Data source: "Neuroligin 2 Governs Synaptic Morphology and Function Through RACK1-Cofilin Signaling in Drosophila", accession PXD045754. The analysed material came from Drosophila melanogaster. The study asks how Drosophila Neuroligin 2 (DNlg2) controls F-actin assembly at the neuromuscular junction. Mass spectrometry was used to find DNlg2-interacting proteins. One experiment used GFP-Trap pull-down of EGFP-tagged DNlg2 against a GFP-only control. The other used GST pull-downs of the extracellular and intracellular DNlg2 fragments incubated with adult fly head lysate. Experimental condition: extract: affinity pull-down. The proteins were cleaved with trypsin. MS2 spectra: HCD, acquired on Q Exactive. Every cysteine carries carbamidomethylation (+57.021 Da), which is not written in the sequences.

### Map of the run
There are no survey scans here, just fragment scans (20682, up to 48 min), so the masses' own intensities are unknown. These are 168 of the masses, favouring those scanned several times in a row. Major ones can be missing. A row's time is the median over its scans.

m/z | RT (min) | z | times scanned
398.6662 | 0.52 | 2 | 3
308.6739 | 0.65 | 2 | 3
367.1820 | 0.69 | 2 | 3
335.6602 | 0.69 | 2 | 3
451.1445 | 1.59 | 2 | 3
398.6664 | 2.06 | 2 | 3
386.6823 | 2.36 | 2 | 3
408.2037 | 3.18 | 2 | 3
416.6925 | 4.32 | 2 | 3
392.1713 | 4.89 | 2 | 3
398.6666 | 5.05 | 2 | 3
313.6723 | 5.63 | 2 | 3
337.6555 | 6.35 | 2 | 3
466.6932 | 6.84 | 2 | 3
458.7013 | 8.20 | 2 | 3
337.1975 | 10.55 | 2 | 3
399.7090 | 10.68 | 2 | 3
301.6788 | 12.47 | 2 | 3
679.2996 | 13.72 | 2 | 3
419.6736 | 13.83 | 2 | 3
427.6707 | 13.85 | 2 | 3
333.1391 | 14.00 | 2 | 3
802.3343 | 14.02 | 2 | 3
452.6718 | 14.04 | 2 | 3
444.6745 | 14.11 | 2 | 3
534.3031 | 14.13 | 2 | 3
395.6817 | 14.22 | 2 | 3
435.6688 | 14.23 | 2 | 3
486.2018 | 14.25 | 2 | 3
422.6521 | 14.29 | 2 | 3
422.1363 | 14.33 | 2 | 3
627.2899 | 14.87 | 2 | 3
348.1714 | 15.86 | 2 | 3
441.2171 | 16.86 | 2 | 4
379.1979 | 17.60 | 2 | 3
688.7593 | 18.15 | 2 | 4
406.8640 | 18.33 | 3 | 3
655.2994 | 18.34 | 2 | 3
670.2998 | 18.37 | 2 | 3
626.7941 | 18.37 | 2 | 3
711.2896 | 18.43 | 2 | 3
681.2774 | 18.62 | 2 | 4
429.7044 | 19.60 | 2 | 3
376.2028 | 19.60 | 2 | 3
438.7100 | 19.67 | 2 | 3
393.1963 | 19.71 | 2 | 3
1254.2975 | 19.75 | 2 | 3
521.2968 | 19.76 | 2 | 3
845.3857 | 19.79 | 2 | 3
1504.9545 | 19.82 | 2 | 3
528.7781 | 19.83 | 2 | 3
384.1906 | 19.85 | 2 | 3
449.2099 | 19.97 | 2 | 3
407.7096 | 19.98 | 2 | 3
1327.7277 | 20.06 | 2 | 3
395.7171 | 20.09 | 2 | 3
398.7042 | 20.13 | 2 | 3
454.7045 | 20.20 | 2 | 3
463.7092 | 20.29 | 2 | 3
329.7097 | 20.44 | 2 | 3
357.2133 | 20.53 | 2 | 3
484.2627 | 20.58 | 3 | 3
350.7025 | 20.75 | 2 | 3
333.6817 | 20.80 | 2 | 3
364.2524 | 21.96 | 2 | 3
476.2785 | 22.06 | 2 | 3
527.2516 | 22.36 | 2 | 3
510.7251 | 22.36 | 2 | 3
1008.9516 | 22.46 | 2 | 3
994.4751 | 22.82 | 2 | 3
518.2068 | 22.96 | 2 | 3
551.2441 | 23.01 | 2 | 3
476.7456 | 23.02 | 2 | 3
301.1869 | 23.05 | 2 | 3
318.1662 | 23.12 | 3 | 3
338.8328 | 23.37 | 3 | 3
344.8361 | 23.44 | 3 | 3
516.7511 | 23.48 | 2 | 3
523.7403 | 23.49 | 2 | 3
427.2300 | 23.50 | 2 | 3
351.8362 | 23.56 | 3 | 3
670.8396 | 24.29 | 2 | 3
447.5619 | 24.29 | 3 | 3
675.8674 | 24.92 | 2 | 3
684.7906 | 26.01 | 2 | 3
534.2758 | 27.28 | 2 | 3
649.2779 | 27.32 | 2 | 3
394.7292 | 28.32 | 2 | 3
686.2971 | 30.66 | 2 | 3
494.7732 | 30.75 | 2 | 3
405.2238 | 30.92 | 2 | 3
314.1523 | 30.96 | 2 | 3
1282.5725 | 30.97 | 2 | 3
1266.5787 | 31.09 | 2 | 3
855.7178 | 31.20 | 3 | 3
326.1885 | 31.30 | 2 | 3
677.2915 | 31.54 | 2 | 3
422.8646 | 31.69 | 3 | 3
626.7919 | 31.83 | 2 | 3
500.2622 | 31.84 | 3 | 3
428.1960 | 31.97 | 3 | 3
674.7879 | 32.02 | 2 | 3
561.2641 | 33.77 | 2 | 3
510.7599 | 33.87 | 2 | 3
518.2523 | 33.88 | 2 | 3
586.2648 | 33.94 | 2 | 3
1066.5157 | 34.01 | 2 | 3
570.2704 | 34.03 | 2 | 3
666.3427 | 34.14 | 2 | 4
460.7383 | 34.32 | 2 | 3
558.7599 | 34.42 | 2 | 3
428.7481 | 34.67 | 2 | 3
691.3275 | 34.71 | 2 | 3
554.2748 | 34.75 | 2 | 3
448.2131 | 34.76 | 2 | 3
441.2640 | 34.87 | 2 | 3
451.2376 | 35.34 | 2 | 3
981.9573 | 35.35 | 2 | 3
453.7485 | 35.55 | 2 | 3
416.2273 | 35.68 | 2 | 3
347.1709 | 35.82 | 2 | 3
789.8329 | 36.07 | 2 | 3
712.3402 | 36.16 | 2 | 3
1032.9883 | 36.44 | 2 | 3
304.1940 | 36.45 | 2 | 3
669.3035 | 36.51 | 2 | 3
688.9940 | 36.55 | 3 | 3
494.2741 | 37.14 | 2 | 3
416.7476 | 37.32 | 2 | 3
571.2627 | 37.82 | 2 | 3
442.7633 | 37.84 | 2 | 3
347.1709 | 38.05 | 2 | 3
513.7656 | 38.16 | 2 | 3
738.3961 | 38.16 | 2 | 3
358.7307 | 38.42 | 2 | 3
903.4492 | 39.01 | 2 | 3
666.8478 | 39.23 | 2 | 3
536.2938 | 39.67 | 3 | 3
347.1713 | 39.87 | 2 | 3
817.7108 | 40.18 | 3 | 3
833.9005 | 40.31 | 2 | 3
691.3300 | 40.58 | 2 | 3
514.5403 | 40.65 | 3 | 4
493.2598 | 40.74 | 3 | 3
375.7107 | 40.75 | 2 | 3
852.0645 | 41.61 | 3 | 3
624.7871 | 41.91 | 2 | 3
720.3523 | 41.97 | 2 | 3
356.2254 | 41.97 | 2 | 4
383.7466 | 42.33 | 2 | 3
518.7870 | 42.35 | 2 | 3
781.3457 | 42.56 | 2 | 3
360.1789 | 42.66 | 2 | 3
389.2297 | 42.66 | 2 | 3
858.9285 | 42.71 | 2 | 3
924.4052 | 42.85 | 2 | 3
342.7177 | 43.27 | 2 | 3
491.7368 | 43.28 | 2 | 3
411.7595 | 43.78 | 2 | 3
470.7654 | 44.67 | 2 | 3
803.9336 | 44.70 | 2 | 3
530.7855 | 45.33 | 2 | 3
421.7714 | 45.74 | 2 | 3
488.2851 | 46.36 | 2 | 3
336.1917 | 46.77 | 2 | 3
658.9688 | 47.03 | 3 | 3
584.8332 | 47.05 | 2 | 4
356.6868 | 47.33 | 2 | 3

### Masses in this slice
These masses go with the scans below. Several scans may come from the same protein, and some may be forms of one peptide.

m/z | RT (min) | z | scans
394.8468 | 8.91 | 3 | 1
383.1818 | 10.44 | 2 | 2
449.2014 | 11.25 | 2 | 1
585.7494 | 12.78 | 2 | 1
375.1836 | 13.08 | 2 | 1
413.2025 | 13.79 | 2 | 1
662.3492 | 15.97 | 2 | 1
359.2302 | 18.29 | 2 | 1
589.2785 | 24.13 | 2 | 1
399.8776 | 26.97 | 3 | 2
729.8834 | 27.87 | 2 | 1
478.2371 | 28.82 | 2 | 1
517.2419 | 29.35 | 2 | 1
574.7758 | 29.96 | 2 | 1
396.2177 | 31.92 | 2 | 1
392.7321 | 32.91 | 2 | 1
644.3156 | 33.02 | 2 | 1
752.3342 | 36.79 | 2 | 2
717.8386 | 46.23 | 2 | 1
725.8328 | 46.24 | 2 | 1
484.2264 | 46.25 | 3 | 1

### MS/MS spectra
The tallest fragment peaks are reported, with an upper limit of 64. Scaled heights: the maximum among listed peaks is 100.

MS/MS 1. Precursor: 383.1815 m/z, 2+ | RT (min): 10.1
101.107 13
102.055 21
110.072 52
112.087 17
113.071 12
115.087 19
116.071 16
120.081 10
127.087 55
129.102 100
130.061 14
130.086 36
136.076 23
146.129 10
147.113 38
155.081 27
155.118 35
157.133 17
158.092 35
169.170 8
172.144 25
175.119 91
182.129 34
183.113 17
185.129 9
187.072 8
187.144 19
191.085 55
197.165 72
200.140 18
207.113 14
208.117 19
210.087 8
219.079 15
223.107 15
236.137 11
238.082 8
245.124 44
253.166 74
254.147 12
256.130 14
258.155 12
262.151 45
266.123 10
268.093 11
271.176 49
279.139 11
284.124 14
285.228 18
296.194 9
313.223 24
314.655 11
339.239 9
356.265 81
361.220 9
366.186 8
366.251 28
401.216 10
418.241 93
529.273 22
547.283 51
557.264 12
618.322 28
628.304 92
ID: M[Oxidation]AEGVSR
Confidence: near certain, 99%
Source protein: ATP-dependent 6-phosphofructokinase (Pfk, P52034)
Fragment ions:
| m/z | ion |
|---|---|
| 175.119 | y(1) |
| 262.151 | y(2) |
| 361.220 | y(3) |
| 418.241 | y(4) |
| 547.283 | y(5) |
| 618.322 | y(6) |
| 219.079 | b(2) |
| 158.092 | y(1)-NH3 |
| 245.124 | y(2)-NH3 |
| 401.216 | y(4)-NH3 |
| 529.273 | y(5)-H2O |
| 155.081 | b(2)-CH4SO |
| 284.124 | b(3)-CH4SO |
| 191.085 | a(2) |
| 102.055 | immonium E |
| 112.087 | immonium R-NH3 |

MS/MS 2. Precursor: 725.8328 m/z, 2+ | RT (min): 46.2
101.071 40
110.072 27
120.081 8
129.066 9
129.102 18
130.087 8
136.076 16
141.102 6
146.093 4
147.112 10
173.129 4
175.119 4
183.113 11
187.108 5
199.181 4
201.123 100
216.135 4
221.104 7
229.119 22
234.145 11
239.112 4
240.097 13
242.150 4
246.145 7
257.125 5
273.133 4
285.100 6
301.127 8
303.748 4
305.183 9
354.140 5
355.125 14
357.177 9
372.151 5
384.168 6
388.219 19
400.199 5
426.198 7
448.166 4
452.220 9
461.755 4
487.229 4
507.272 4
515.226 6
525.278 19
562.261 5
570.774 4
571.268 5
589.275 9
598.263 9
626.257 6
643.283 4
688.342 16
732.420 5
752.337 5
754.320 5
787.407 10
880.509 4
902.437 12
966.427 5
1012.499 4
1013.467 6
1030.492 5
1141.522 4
ID: DLQQDVYHM[Oxidation]ASK
Confidence: near certain, 99%
Source protein: ATP-dependent 6-phosphofructokinase (Pfk, P52034)
Fragment ions:
| m/z | ion |
|---|---|
| 147.112 | y(1) |
| 234.145 | y(2) |
| 305.183 | y(3) |
| 452.220 | y(4) |
| 589.275 | y(5) |
| 752.337 | y(6) |
| 966.427 | y(8) |
| 229.119 | b(2) |
| 357.177 | b(3) |
| 129.102 | y(1)-H2O |
| 130.087 | y(1)-NH3 |
| 216.135 | y(2)-H2O |
| 388.219 | y(4)-CH4SO |
| 525.278 | y(5)-CH4SO |
| 571.268 | y(5)-H2O |
| 688.342 | y(6)-CH4SO |
| 787.407 | y(7)-CH4SO |
| 902.437 | y(8)-CH4SO |
| 1030.492 | y(9)-CH4SO |
| 201.123 | a(2) |
| 372.151 | int. QQD |
| 400.199 | int. VYH |
| 448.166 | int. YHM[Oxidation] |
| 515.226 | int. DVYH |
| 101.071 | immonium Q |
| 110.072 | immonium H |
| 136.076 | immonium Y |

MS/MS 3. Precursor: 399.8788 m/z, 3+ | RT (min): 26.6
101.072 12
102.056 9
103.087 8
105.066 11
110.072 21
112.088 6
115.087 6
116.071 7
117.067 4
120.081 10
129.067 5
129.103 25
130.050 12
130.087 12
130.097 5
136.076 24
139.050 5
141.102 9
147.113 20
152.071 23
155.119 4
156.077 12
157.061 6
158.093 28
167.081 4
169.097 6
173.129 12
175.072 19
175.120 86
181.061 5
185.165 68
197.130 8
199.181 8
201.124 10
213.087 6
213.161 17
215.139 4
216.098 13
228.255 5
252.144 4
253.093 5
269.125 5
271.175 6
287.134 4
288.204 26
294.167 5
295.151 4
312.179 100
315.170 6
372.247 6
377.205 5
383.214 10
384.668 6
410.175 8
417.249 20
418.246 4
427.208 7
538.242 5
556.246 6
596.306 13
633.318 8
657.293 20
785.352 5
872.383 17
ID: LVLSQTEDHR
Confidence: near certain, 99%
Source protein: V-type proton ATPase subunit a (Vha100-2, Q9VE75)
Fragment ions:
| m/z | ion |
|---|---|
| 175.120 | y(1) |
| 312.179 | y(2) |
| 427.208 | y(3) |
| 556.246 | y(4) |
| 657.293 | y(5) |
| 785.352 | y(6) |
| 872.383 | y(7) |
| 213.161 | b(2) |
| 158.093 | y(1)-NH3 |
| 294.167 | y(2)-H2O |
| 295.151 | y(2)-NH3 |
| 410.175 | y(3)-NH3 |
| 538.242 | y(4)-H2O |
| 384.668 | y(6)-NH3²⁺ |
| 185.165 | a(2) |
| 173.129 | int. LS-CO |
| 201.124 | int. LS |
| 216.098 | int. SQ |
| 253.093 | int. DH |
| 101.072 | immonium Q |
| 102.056 | immonium E |
| 110.072 | immonium H |
| 112.088 | immonium R-NH3 |

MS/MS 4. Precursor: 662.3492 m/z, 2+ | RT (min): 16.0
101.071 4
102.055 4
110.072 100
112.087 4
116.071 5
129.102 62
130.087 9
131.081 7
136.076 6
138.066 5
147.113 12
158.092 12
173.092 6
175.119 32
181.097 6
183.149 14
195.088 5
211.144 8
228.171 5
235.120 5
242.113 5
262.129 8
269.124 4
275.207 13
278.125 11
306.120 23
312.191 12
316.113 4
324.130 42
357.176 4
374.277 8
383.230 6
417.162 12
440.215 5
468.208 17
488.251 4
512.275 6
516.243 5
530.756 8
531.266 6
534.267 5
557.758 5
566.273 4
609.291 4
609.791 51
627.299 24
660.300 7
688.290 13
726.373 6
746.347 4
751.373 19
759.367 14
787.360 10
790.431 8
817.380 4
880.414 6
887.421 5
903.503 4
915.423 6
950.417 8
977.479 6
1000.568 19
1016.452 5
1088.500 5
ID: EGHPITAEDVKK
Confidence: near certain, 99%
Source protein: ATP-dependent 6-phosphofructokinase (Pfk, P52034)
Fragment ions:
| m/z | ion |
|---|---|
| 147.113 | y(1) |
| 275.207 | y(2) |
| 374.277 | y(3) |
| 790.431 | y(7) |
| 1000.568 | y(9) |
| 324.130 | b(3) |
| 534.267 | b(5) |
| 950.417 | b(9) |
| 129.102 | y(1)-H2O |
| 130.087 | y(1)-NH3 |
| 306.120 | b(3)-H2O |
| 817.380 | b(8)-H2O |
| 516.243 | b(10)-H2O²⁺ |
| 102.055 | a(1) |
| 312.191 | int. PIT |
| 316.113 | int. AED |
| 383.230 | int. PITA |
| 417.162 | int. TAED |
| 627.299 | int. PITAED |
| 110.072 | immonium H |

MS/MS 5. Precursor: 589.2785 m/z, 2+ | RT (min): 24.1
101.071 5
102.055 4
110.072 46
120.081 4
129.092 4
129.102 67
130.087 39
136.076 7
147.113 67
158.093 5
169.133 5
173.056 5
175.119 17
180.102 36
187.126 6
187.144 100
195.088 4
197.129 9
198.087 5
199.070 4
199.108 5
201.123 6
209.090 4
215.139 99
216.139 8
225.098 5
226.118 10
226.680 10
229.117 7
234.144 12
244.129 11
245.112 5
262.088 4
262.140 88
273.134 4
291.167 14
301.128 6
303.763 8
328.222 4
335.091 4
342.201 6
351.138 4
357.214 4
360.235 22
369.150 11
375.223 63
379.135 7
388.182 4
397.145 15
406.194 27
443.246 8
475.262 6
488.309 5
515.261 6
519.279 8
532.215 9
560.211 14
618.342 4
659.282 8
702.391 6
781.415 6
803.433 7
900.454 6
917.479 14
ID: DGSHYVIN[Deamidated]GSK
Confidence: near certain, 99%
Source protein: Short/branched chain specific acyl-CoA dehydrogenase, mitochondrial (GH07925p, Q9VVU1)
Fragment ions:
| m/z | ion |
|---|---|
| 147.113 | y(1) |
| 234.144 | y(2) |
| 291.167 | y(3) |
| 406.194 | y(4) |
| 519.279 | y(5) |
| 618.342 | y(6) |
| 781.415 | y(7) |
| 173.056 | b(2) |
| 397.145 | b(4) |
| 560.211 | b(5) |
| 659.282 | b(6) |
| 129.102 | y(1)-H2O |
| 130.087 | y(1)-NH3 |
| 388.182 | y(4)-H2O |
| 900.454 | y(8)-H2O |
| 379.135 | b(4)-H2O |
| 369.150 | a(4) |
| 532.215 | a(5) |
| 110.072 | immonium H |
| 136.076 | immonium Y |

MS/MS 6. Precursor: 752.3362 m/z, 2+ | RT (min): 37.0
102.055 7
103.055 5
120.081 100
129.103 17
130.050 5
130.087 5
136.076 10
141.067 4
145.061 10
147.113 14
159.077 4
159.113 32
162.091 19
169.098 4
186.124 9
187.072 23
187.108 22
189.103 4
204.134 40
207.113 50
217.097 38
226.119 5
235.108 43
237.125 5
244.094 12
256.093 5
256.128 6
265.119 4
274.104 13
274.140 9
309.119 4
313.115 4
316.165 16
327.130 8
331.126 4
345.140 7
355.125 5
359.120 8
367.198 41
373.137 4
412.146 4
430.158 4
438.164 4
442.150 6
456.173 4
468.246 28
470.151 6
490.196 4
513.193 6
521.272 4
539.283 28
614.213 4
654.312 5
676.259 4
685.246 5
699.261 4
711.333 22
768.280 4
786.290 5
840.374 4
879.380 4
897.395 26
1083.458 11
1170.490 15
ID: FSVSGEGEGDATYGK
Confidence: near certain, 99%
Source protein: Green fluorescent protein (GFP, P42212, Aequorea victoria)
Fragment ions:
| m/z | ion |
|---|---|
| 147.113 | y(1) |
| 204.134 | y(2) |
| 367.198 | y(3) |
| 468.246 | y(4) |
| 539.283 | y(5) |
| 654.312 | y(6) |
| 711.333 | y(7) |
| 840.374 | y(8) |
| 897.395 | y(9) |
| 1083.458 | y(11) |
| 1170.490 | y(12) |
| 235.108 | b(2) |
| 129.103 | y(1)-H2O |
| 130.087 | y(1)-NH3 |
| 186.124 | y(2)-H2O |
| 187.108 | y(2)-NH3 |
| 521.272 | y(5)-H2O |
| 879.380 | y(9)-H2O |
| 217.097 | b(2)-H2O |
| 316.165 | b(3)-H2O |
| 207.113 | a(2) |
| 145.061 | int. SG |
| 159.077 | int. GE-CO |
| 187.072 | int. GE |
| 237.125 | int. TY-CO |
| 244.094 | int. GEG |
| 256.093 | int. SGE-H2O |
| 256.128 | int. SVS-H2O |
| 265.119 | int. TY |
| 274.104 | int. SGE |
| 274.140 | int. SVS |
| 331.126 | int. SGEG |
| 345.140 | int. GDAT |
| 359.120 | int. GEGD |
| 373.137 | int. GEGE |
| 102.055 | immonium E |
| 120.081 | immonium F |
| 136.076 | immonium Y |

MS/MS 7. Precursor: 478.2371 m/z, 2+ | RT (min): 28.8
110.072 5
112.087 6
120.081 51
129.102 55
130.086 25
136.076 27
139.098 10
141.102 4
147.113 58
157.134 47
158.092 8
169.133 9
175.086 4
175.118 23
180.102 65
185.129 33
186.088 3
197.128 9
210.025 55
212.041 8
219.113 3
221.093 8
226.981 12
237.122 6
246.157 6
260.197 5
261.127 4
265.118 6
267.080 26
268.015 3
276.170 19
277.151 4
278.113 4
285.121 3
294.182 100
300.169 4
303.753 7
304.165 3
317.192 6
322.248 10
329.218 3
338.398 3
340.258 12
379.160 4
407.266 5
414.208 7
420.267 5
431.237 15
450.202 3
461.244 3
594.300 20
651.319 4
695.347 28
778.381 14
ID: LM[Oxidation]TYNAAR
Confidence: near certain, 99%
Source protein: Short/branched chain specific acyl-CoA dehydrogenase, mitochondrial (GH07925p, Q9VVU1)
Fragment ions:
| m/z | ion |
|---|---|
| 175.118 | y(1) |
| 246.157 | y(2) |
| 317.192 | y(3) |
| 431.237 | y(4) |
| 594.300 | y(5) |
| 695.347 | y(6) |
| 261.127 | b(2) |
| 158.092 | y(1)-NH3 |
| 300.169 | y(3)-NH3 |
| 414.208 | y(4)-NH3 |
| 778.381 | y(7)-CH4SO |
| 197.128 | b(2)-CH4SO |
| 112.087 | immonium R-NH3 |
| 136.076 | immonium Y |

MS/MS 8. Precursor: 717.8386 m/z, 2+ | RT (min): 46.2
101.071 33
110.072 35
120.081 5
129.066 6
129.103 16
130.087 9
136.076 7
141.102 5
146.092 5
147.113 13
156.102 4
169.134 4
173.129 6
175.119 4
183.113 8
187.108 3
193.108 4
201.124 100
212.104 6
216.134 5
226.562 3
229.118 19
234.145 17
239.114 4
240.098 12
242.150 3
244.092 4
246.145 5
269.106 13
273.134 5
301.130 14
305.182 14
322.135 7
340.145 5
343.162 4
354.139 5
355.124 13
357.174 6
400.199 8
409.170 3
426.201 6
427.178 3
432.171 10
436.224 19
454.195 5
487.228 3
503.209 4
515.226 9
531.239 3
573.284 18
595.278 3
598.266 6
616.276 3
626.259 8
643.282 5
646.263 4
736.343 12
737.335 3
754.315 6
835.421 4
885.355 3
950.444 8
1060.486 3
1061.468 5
Relative to scan 2, the neutral mass is about 15.99 Da lighter. The peaks in common include that scan's b(2), b(3), y(1), y(2) and y(3). Moved by the same mass: scan 2's y(4) to 436.224, y(5) to 573.284, y(6) to 736.343, y(8) to 950.444.
ID: DLQQDVYHMASK
Confidence: near certain, 99%
Source protein: ATP-dependent 6-phosphofructokinase (Pfk, P52034)
Fragment ions:
| m/z | ion |
|---|---|
| 147.113 | y(1) |
| 234.145 | y(2) |
| 305.182 | y(3) |
| 436.224 | y(4) |
| 573.284 | y(5) |
| 736.343 | y(6) |
| 835.421 | y(7) |
| 950.444 | y(8) |
| 229.118 | b(2) |
| 357.174 | b(3) |
| 129.103 | y(1)-H2O |
| 130.087 | y(1)-NH3 |
| 216.134 | y(2)-H2O |
| 1060.486 | y(9)-H2O |
| 1061.468 | y(9)-NH3 |
| 531.239 | y(9)-NH3²⁺ |
| 595.278 | y(10)-NH3²⁺ |
| 340.145 | b(3)-NH3 |
| 201.124 | a(2) |
| 242.150 | int. LQ |
| 244.092 | int. QD |
| 269.106 | int. HM |
| 273.134 | int. YH-CO |
| 301.130 | int. YH |
| 343.162 | int. QDV |
| 400.199 | int. VYH |
| 427.178 | int. HMAS |
| 432.171 | int. YHM |
| 503.209 | int. YHMA |
| 515.226 | int. DVYH |
| 101.071 | immonium Q |
| 110.072 | immonium H |
| 136.076 | immonium Y |

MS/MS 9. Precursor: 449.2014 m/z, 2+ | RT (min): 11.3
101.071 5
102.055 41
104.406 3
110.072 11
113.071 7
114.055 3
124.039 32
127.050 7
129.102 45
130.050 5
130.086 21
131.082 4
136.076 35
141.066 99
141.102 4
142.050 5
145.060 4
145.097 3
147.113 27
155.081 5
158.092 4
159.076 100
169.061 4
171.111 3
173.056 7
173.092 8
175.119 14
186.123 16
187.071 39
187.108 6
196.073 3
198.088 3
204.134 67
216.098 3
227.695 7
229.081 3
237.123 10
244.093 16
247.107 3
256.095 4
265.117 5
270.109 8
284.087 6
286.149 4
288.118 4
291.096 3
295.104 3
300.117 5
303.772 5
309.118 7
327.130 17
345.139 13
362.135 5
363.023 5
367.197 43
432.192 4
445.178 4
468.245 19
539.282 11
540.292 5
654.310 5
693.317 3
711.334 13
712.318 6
Against scan 6, this peptide measures about 606.27 Da lighter. Recurring here: that scan's y(1), y(2), y(3), y(4), y(5), y(6) and y(7).
ID: GEGDATYGK
Confidence: near certain, 99%
Source protein: Green fluorescent protein (GFP, P42212, Aequorea victoria)
Fragment ions:
| m/z | ion |
|---|---|
| 147.113 | y(1) |
| 204.134 | y(2) |
| 367.197 | y(3) |
| 468.245 | y(4) |
| 539.282 | y(5) |
| 654.310 | y(6) |
| 711.334 | y(7) |
| 187.071 | b(2) |
| 244.093 | b(3) |
| 129.102 | y(1)-H2O |
| 130.086 | y(1)-NH3 |
| 186.123 | y(2)-H2O |
| 187.108 | y(2)-NH3 |
| 693.317 | y(7)-H2O |
| 169.061 | b(2)-H2O |
| 159.076 | a(2) |
| 216.098 | a(3) |
| 145.060 | int. GD-CO |
| 145.097 | int. AT-CO |
| 155.081 | int. AT-H2O |
| 173.056 | int. GD |
| 173.092 | int. AT |
| 237.123 | int. TY-CO |
| 247.107 | int. TY-H2O |
| 265.117 | int. TY |
| 270.109 | int. DAT-H2O |
| 288.118 | int. DAT |
| 345.139 | int. GDAT |
| 102.055 | immonium E |
| 136.076 | immonium Y |

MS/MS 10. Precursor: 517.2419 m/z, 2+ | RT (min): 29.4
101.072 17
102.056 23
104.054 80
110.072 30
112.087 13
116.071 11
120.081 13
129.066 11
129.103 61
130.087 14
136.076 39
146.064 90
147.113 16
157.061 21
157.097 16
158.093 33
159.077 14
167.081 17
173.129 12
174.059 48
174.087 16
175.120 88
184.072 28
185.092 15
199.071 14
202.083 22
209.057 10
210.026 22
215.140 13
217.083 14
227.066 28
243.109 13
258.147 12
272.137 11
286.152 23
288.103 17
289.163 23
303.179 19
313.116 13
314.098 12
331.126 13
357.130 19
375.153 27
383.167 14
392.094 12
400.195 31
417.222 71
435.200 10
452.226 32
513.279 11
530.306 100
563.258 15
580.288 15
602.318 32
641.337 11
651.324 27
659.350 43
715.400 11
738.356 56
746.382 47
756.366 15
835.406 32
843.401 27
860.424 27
ID: [Acetyl]-MNSEINQR
Confidence: near certain, 99%
Source protein: ATP-dependent 6-phosphofructokinase (Pfk, P52034)
Fragment ions:
| m/z | ion |
|---|---|
| 175.120 | y(1) |
| 303.179 | y(2) |
| 417.222 | y(3) |
| 530.306 | y(4) |
| 659.350 | y(5) |
| 746.382 | y(6) |
| 860.424 | y(7) |
| 174.059 | b(1) |
| 288.103 | b(2) |
| 158.093 | y(1)-NH3 |
| 286.152 | y(2)-NH3 |
| 400.195 | y(3)-NH3 |
| 513.279 | y(4)-NH3 |
| 641.337 | y(5)-H2O |
| 843.401 | y(7)-NH3 |
| 146.064 | a(1) |
| 174.087 | int. NS-CO |
| 184.072 | int. NS-H2O |
| 199.071 | int. SE-H2O |
| 202.083 | int. NS |
| 217.083 | int. SE |
| 243.109 | int. NQ |
| 313.116 | int. NSE-H2O |
| 331.126 | int. NSE |
| 101.072 | immonium Q |
| 102.056 | immonium E |
| 104.054 | immonium M |
| 112.087 | immonium R-NH3 |
Likely interfering peptide: KVTGTDIPSAQYGGR, 3+, precursor 517.27. Ions: y(3) 289.163, y(4) 452.226, y(5) 580.288, b(6) 602.318, y(6) 651.324, b(7) 715.400, y(7) 738.356, y(8) 835.406

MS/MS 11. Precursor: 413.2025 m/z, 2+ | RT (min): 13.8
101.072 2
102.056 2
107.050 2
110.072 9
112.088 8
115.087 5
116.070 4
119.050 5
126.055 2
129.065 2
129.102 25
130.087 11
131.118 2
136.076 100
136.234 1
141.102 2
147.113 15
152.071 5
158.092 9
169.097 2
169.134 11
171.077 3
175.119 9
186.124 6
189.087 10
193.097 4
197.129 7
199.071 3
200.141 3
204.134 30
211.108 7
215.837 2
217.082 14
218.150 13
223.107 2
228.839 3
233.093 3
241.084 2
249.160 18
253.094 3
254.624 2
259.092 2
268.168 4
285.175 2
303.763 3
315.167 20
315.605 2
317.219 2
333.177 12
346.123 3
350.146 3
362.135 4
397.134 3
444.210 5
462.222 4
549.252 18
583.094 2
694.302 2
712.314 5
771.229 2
ID: LYSEEGK
Confidence: near certain, 99%
Source protein: ATP-dependent 6-phosphofructokinase (Pfk, P52034)
Fragment ions:
| m/z | ion |
|---|---|
| 147.113 | y(1) |
| 204.134 | y(2) |
| 333.177 | y(3) |
| 462.222 | y(4) |
| 549.252 | y(5) |
| 712.314 | y(6) |
| 129.102 | y(1)-H2O |
| 130.087 | y(1)-NH3 |
| 186.124 | y(2)-H2O |
| 315.167 | y(3)-H2O |
| 444.210 | y(4)-H2O |
| 694.302 | y(6)-H2O |
| 249.160 | a(2) |
| 189.087 | int. SE-CO |
| 199.071 | int. SE-H2O |
| 217.082 | int. SE |
| 241.084 | int. EE-H2O |
| 259.092 | int. EE |
| 346.123 | int. SEE |
| 102.056 | immonium E |
| 136.076 | immonium Y |

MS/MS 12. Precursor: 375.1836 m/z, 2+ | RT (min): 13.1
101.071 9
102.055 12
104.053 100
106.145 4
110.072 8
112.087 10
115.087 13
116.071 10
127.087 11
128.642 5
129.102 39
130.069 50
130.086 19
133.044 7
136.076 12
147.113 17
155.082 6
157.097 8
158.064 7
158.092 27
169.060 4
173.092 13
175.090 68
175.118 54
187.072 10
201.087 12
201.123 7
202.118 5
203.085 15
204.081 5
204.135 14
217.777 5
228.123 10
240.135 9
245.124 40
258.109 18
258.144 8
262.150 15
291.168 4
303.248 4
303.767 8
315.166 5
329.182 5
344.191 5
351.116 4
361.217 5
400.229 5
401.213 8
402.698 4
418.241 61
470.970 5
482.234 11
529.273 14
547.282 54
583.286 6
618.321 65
Relative to scan 1, the neutral mass is about 16.00 Da lighter. Recurring here: scan 1's y(1), y(2), y(3), y(4), y(5) and y(6). Shifted by that mass: that scan's b(2) to 203.085.
ID: MAEGVSR
Confidence: near certain, 99%
Source protein: ATP-dependent 6-phosphofructokinase (Pfk, P52034)
Fragment ions:
| m/z | ion |
|---|---|
| 175.118 | y(1) |
| 262.150 | y(2) |
| 361.217 | y(3) |
| 418.241 | y(4) |
| 547.282 | y(5) |
| 618.321 | y(6) |
| 203.085 | b(2) |
| 158.092 | y(1)-NH3 |
| 245.124 | y(2)-NH3 |
| 344.191 | y(3)-NH3 |
| 400.229 | y(4)-H2O |
| 401.213 | y(4)-NH3 |
| 529.273 | y(5)-H2O |
| 175.090 | a(2) |
| 129.102 | int. GV-CO |
| 157.097 | int. GV |
| 169.060 | int. EG-H2O |
| 173.092 | int. AE-CO |
| 187.072 | int. EG |
| 201.087 | int. AE |
| 258.109 | int. AEG |
| 102.055 | immonium E |
| 104.053 | immonium M |
| 112.087 | immonium R-NH3 |

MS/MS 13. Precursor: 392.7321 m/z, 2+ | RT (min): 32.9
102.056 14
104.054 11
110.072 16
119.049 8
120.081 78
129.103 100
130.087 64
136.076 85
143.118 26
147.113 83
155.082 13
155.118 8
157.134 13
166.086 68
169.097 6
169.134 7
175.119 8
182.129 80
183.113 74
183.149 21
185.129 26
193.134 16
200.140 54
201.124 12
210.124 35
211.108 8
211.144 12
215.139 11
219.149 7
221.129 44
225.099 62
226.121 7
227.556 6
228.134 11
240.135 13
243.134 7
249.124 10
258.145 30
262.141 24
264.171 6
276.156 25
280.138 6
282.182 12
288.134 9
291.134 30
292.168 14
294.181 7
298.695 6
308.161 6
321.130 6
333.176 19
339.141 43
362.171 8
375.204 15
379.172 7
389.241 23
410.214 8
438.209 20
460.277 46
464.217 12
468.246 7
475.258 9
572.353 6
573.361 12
ID: NPLALEK
Confidence: near certain, 98%
Source protein: Fatty acyl-CoA reductase (anon-WO0140519.58, Q9VG86)
Fragment ions:
| m/z | ion |
|---|---|
| 147.113 | y(1) |
| 276.156 | y(2) |
| 389.241 | y(3) |
| 460.277 | y(4) |
| 573.361 | y(5) |
| 129.103 | y(1)-H2O |
| 130.087 | y(1)-NH3 |
| 258.145 | y(2)-H2O |
| 308.161 | b(3)-NH3 |
| 102.056 | immonium E |

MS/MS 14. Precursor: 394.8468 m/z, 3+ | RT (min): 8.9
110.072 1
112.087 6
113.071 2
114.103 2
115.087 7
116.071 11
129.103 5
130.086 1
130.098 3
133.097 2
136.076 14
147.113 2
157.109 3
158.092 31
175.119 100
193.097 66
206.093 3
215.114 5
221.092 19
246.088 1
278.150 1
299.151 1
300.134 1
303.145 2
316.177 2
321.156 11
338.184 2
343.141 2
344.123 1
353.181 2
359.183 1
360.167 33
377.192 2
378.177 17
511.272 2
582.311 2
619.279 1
ID: AGGDNDAAAQHR
Confidence: very likely, 90%
Source protein: V-type proton ATPase subunit a (Vha100-2, Q9VE75)
Fragment ions:
| m/z | ion |
|---|---|
| 175.119 | y(1) |
| 511.272 | y(4) |
| 582.311 | y(5) |
| 157.109 | y(1)-H2O |
| 158.092 | a(3) |
| 344.123 | int. GGDN |
| 110.072 | immonium H |
| 112.087 | immonium R-NH3 |

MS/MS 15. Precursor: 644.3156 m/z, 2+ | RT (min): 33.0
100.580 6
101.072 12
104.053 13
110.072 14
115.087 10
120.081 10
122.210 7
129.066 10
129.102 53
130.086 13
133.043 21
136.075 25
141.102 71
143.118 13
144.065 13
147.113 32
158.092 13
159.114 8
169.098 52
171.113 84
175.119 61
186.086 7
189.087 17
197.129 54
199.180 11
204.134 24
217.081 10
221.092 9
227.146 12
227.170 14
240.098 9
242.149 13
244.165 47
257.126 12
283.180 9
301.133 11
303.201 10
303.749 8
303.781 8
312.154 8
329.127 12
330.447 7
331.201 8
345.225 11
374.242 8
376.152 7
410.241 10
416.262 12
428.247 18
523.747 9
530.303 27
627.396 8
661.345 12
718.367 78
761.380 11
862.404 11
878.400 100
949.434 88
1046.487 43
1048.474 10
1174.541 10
ID: IGAPACGMNAAVR
Confidence: near certain, 99%
Source protein: ATP-dependent 6-phosphofructokinase (Pfk, P52034)
Fragment ions:
| m/z | ion |
|---|---|
| 175.119 | y(1) |
| 345.225 | y(3) |
| 416.262 | y(4) |
| 530.303 | y(5) |
| 661.345 | y(6) |
| 718.367 | y(7) |
| 878.400 | y(8) |
| 949.434 | y(9) |
| 1046.487 | y(10) |
| 523.747 | y(10)²⁺ |
| 1174.541 | y(12) |
| 171.113 | b(2) |
| 242.149 | b(3) |
| 410.241 | b(5) |
| 158.092 | y(1)-NH3 |
| 143.118 | a(2) |
| 101.072 | int. GA-CO |
| 129.066 | int. GA |
| 141.102 | int. AP-CO |
| 169.098 | int. AP |
| 186.086 | int. NA |
| 257.126 | int. NAA |
| 329.127 | int. PAC |
| 104.053 | immonium M |
| 133.043 | immonium C(cam) |

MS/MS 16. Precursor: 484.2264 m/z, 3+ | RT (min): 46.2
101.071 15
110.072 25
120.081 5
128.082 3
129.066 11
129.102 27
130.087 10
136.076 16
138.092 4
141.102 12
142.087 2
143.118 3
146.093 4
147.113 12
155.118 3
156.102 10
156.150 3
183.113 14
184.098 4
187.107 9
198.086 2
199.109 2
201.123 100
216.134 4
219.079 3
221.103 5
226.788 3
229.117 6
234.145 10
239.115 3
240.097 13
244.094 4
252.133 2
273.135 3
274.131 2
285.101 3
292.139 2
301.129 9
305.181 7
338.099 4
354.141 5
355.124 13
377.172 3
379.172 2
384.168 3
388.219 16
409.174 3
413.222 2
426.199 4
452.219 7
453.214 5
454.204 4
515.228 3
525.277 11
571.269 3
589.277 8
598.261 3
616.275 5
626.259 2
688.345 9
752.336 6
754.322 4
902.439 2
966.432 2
Same neutral mass as scan 2, at another charge and at about the same time. The peaks in common include that scan's b(2), y(1), y(2), y(3), y(4), y(5), y(6) and y(8).
ID: DLQQDVYHM[Oxidation]ASK
Confidence: near certain, 99%
Source protein: ATP-dependent 6-phosphofructokinase (Pfk, P52034)
Fragment ions:
| m/z | ion |
|---|---|
| 147.113 | y(1) |
| 234.145 | y(2) |
| 305.181 | y(3) |
| 452.219 | y(4) |
| 589.277 | y(5) |
| 752.336 | y(6) |
| 426.199 | y(7)²⁺ |
| 966.432 | y(8) |
| 229.117 | b(2) |
| 129.102 | y(1)-H2O |
| 130.087 | y(1)-NH3 |
| 216.134 | y(2)-H2O |
| 388.219 | y(4)-CH4SO |
| 525.277 | y(5)-CH4SO |
| 571.269 | y(5)-H2O |
| 688.345 | y(6)-CH4SO |
| 902.439 | y(8)-CH4SO |
| 201.123 | a(2) |
| 219.079 | int. M[Oxidation]A |
| 244.094 | int. QD |
| 273.135 | int. YH-CO |
| 285.101 | int. HM[Oxidation] |
| 301.129 | int. YH |
| 515.228 | int. DVYH |
| 101.071 | immonium Q |
| 110.072 | immonium H |
| 136.076 | immonium Y |

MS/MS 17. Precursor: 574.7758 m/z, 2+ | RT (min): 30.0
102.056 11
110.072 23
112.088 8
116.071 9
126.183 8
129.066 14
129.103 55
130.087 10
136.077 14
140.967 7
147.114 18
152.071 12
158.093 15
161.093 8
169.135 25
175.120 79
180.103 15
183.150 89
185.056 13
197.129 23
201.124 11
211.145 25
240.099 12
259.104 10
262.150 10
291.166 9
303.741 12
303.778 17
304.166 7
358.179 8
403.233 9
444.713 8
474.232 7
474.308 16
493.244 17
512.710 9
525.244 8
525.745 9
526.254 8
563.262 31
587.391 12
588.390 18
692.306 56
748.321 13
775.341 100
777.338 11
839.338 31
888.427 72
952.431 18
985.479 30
ID: VPLM[Oxidation]ECVER
Confidence: near certain, 99%
Source protein: ATP-dependent 6-phosphofructokinase (Pfk, P52034)
Fragment ions:
| m/z | ion |
|---|---|
| 175.120 | y(1) |
| 304.166 | y(2) |
| 403.233 | y(3) |
| 563.262 | y(4) |
| 692.306 | y(5) |
| 839.338 | y(6) |
| 952.431 | y(7) |
| 525.244 | y(8)²⁺ |
| 197.129 | b(2) |
| 158.093 | y(1)-NH3 |
| 775.341 | y(6)-CH4SO |
| 888.427 | y(7)-CH4SO |
| 985.479 | y(8)-CH4SO |
| 493.244 | y(8)-CH4SO²⁺ |
| 169.135 | a(2) |
| 358.179 | int. PLM[Oxidation] |
| 102.056 | immonium E |
| 112.088 | immonium R-NH3 |
| 525.745 | y(8)²⁺ 13C |

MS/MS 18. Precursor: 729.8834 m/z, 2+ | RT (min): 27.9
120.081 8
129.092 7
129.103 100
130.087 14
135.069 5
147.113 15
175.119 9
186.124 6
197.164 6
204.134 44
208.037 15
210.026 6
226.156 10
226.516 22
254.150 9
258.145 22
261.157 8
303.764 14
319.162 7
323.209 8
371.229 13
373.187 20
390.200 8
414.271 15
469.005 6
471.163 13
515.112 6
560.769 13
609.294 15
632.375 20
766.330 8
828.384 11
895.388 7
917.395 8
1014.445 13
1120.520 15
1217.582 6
ID: LKPPKENFDADGK
Confidence: near certain, 99%
Source protein: ATP-dependent 6-phosphofructokinase (Pfk, P52034)
Fragment ions:
| m/z | ion |
|---|---|
| 147.113 | y(1) |
| 204.134 | y(2) |
| 319.162 | y(3) |
| 390.200 | y(4) |
| 895.388 | y(8) |
| 1120.520 | y(10) |
| 560.769 | y(10)²⁺ |
| 1217.582 | y(11) |
| 609.294 | y(11)²⁺ |
| 129.103 | y(1)-H2O |
| 130.087 | y(1)-NH3 |
| 186.124 | y(2)-H2O |
| 323.209 | int. KPP |
| 120.081 | immonium F |

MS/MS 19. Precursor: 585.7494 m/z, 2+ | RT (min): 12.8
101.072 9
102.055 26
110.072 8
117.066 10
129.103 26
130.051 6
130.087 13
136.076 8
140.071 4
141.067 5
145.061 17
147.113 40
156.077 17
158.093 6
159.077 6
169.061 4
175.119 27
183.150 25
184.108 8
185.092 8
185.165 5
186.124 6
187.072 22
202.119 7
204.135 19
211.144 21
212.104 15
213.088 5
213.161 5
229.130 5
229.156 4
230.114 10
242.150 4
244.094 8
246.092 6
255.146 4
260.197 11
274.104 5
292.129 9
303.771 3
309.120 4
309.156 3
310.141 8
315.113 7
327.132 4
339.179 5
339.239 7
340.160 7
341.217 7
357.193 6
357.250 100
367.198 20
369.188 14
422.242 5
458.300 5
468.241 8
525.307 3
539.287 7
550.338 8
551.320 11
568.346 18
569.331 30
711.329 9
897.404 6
Against scan 9, this peptide measures about 273.10 Da heavier. Shared peaks include scan 9's y(1), y(2), y(3), y(5) and y(7).
ID: SGEGEGDATYGK
Confidence: near certain, 99%
Source protein: Green fluorescent protein (GFP, P42212, Aequorea victoria)
Fragment ions:
| m/z | ion |
|---|---|
| 147.113 | y(1) |
| 204.135 | y(2) |
| 367.198 | y(3) |
| 539.287 | y(5) |
| 711.329 | y(7) |
| 897.404 | y(9) |
| 145.061 | b(2) |
| 274.104 | b(3) |
| 129.103 | y(1)-H2O |
| 130.087 | y(1)-NH3 |
| 186.124 | y(2)-H2O |
| 117.066 | a(2) |
| 244.094 | int. GEG |
| 102.055 | immonium E |
| 136.076 | immonium Y |

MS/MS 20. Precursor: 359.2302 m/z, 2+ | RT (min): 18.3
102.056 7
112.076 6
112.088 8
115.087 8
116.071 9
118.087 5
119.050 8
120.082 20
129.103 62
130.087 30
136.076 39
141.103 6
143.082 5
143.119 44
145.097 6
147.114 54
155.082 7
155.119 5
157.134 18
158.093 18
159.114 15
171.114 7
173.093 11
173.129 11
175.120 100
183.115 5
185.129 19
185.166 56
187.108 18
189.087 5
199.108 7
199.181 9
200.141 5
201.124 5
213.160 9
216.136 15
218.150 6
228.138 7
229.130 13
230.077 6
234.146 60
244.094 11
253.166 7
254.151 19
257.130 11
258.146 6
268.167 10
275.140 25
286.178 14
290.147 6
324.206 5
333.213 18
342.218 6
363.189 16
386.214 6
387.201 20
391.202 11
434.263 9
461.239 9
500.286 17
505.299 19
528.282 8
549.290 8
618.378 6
ID: VLATVSK
Confidence: near certain, 99%
Source protein: V-type proton ATPase subunit a (Vha100-2, Q9VE75)
Fragment ions:
| m/z | ion |
|---|---|
| 147.114 | y(1) |
| 234.146 | y(2) |
| 333.213 | y(3) |
| 434.263 | y(4) |
| 505.299 | y(5) |
| 618.378 | y(6) |
| 213.160 | b(2) |
| 129.103 | y(1)-H2O |
| 130.087 | y(1)-NH3 |
| 216.136 | y(2)-H2O |
| 185.166 | a(2) |
| 268.167 | int. LAT-H2O |
| 286.178 | int. LAT |

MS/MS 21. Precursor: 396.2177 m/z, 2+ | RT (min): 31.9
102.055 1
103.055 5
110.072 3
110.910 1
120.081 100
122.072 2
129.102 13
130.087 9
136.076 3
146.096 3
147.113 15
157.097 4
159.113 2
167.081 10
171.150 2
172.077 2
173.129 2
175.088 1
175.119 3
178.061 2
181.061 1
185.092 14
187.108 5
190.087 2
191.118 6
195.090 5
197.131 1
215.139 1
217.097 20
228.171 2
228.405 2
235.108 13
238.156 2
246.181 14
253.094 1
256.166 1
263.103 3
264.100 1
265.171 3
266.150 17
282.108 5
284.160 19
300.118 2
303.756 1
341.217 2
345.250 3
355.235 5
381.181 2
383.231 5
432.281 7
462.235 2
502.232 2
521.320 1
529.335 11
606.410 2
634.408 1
ID: FDPSVVK
Confidence: near certain, 99%
Source protein: Short/branched chain specific acyl-CoA dehydrogenase, mitochondrial (GH07925p, Q9VVU1)
Fragment ions:
| m/z | ion |
|---|---|
| 147.113 | y(1) |
| 246.181 | y(2) |
| 345.250 | y(3) |
| 432.281 | y(4) |
| 529.335 | y(5) |
| 265.171 | y(5)²⁺ |
| 263.103 | b(2) |
| 129.102 | y(1)-H2O |
| 130.087 | y(1)-NH3 |
| 228.171 | y(2)-H2O |
| 256.166 | y(5)-H2O²⁺ |
| 235.108 | a(2) |
| 157.097 | int. PS-CO |
| 159.113 | int. SV-CO |
| 167.081 | int. PS-H2O |
| 185.092 | int. PS |
| 187.108 | int. SV |
| 266.150 | int. PSV-H2O |
| 282.108 | int. DPS-H2O |
| 284.160 | int. PSV |
| 300.118 | int. DPS |
| 383.231 | int. PSVV |
| 120.081 | immonium F |

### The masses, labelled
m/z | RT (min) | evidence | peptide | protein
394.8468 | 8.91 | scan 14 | AGGDNDAAAQHR | Vha100-2
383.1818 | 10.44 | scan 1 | M[Oxidation]AEGVSR | Pfk
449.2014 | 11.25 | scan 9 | GEGDATYGK | GFP
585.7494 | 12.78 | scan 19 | SGEGEGDATYGK | GFP
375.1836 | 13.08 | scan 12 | MAEGVSR | Pfk
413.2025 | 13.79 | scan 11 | LYSEEGK | Pfk
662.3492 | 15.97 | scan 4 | EGHPITAEDVKK | Pfk
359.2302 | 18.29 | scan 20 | VLATVSK | Vha100-2
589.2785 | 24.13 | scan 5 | DGSHYVIN[Deamidated]GSK | Short/branched chain specific acyl-CoA dehydrogenase, mitochondrial (Q9VVU1)
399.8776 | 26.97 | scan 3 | LVLSQTEDHR | Vha100-2
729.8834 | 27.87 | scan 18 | LKPPKENFDADGK | Pfk
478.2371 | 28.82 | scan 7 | LM[Oxidation]TYNAAR | Short/branched chain specific acyl-CoA dehydrogenase, mitochondrial (Q9VVU1)
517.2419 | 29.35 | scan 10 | [Acetyl]-MNSEINQR | Pfk
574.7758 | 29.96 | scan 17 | VPLM[Oxidation]ECVER | Pfk
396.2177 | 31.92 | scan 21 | FDPSVVK | Short/branched chain specific acyl-CoA dehydrogenase, mitochondrial (Q9VVU1)
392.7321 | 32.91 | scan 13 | NPLALEK | Fatty acyl-CoA reductase (Q9VG86)
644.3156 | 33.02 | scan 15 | IGAPACGMNAAVR | Pfk
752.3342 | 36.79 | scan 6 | FSVSGEGEGDATYGK | GFP
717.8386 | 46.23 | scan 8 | DLQQDVYHMASK | Pfk
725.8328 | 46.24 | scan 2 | DLQQDVYHM[Oxidation]ASK | Pfk
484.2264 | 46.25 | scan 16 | DLQQDVYHM[Oxidation]ASK | Pfk

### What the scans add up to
- Scans 1, 2, 4, 8, 10, 11, 12, 15, 16, 17 and 18: 8 peptides of ATP-dependent 6-phosphofructokinase (Pfk, P52034). These scans cover residues 1-8, 272-283, 348-356, 393-405, 417-429, 613-631 and 652-658 of its 788 residues.
- Scans 3, 14 and 20: 3 peptides of V-type proton ATPase subunit a (Vha100-2, Q9VE75). These scans cover residues 154-165, 270-279 and 282-288 of its 834 residues.
- Scans 5, 7 and 21: 3 peptides of Short/branched chain specific acyl-CoA dehydrogenase, mitochondrial (GH07925p, Q9VVU1). These scans cover residues 69-75, 175-185 and 328-335 of its 414 residues.
- Scans 6, 9 and 19: 3 peptides of Green fluorescent protein (GFP, P42212, Aequorea victoria). These scans cover residues 27-41 of its 238 residues.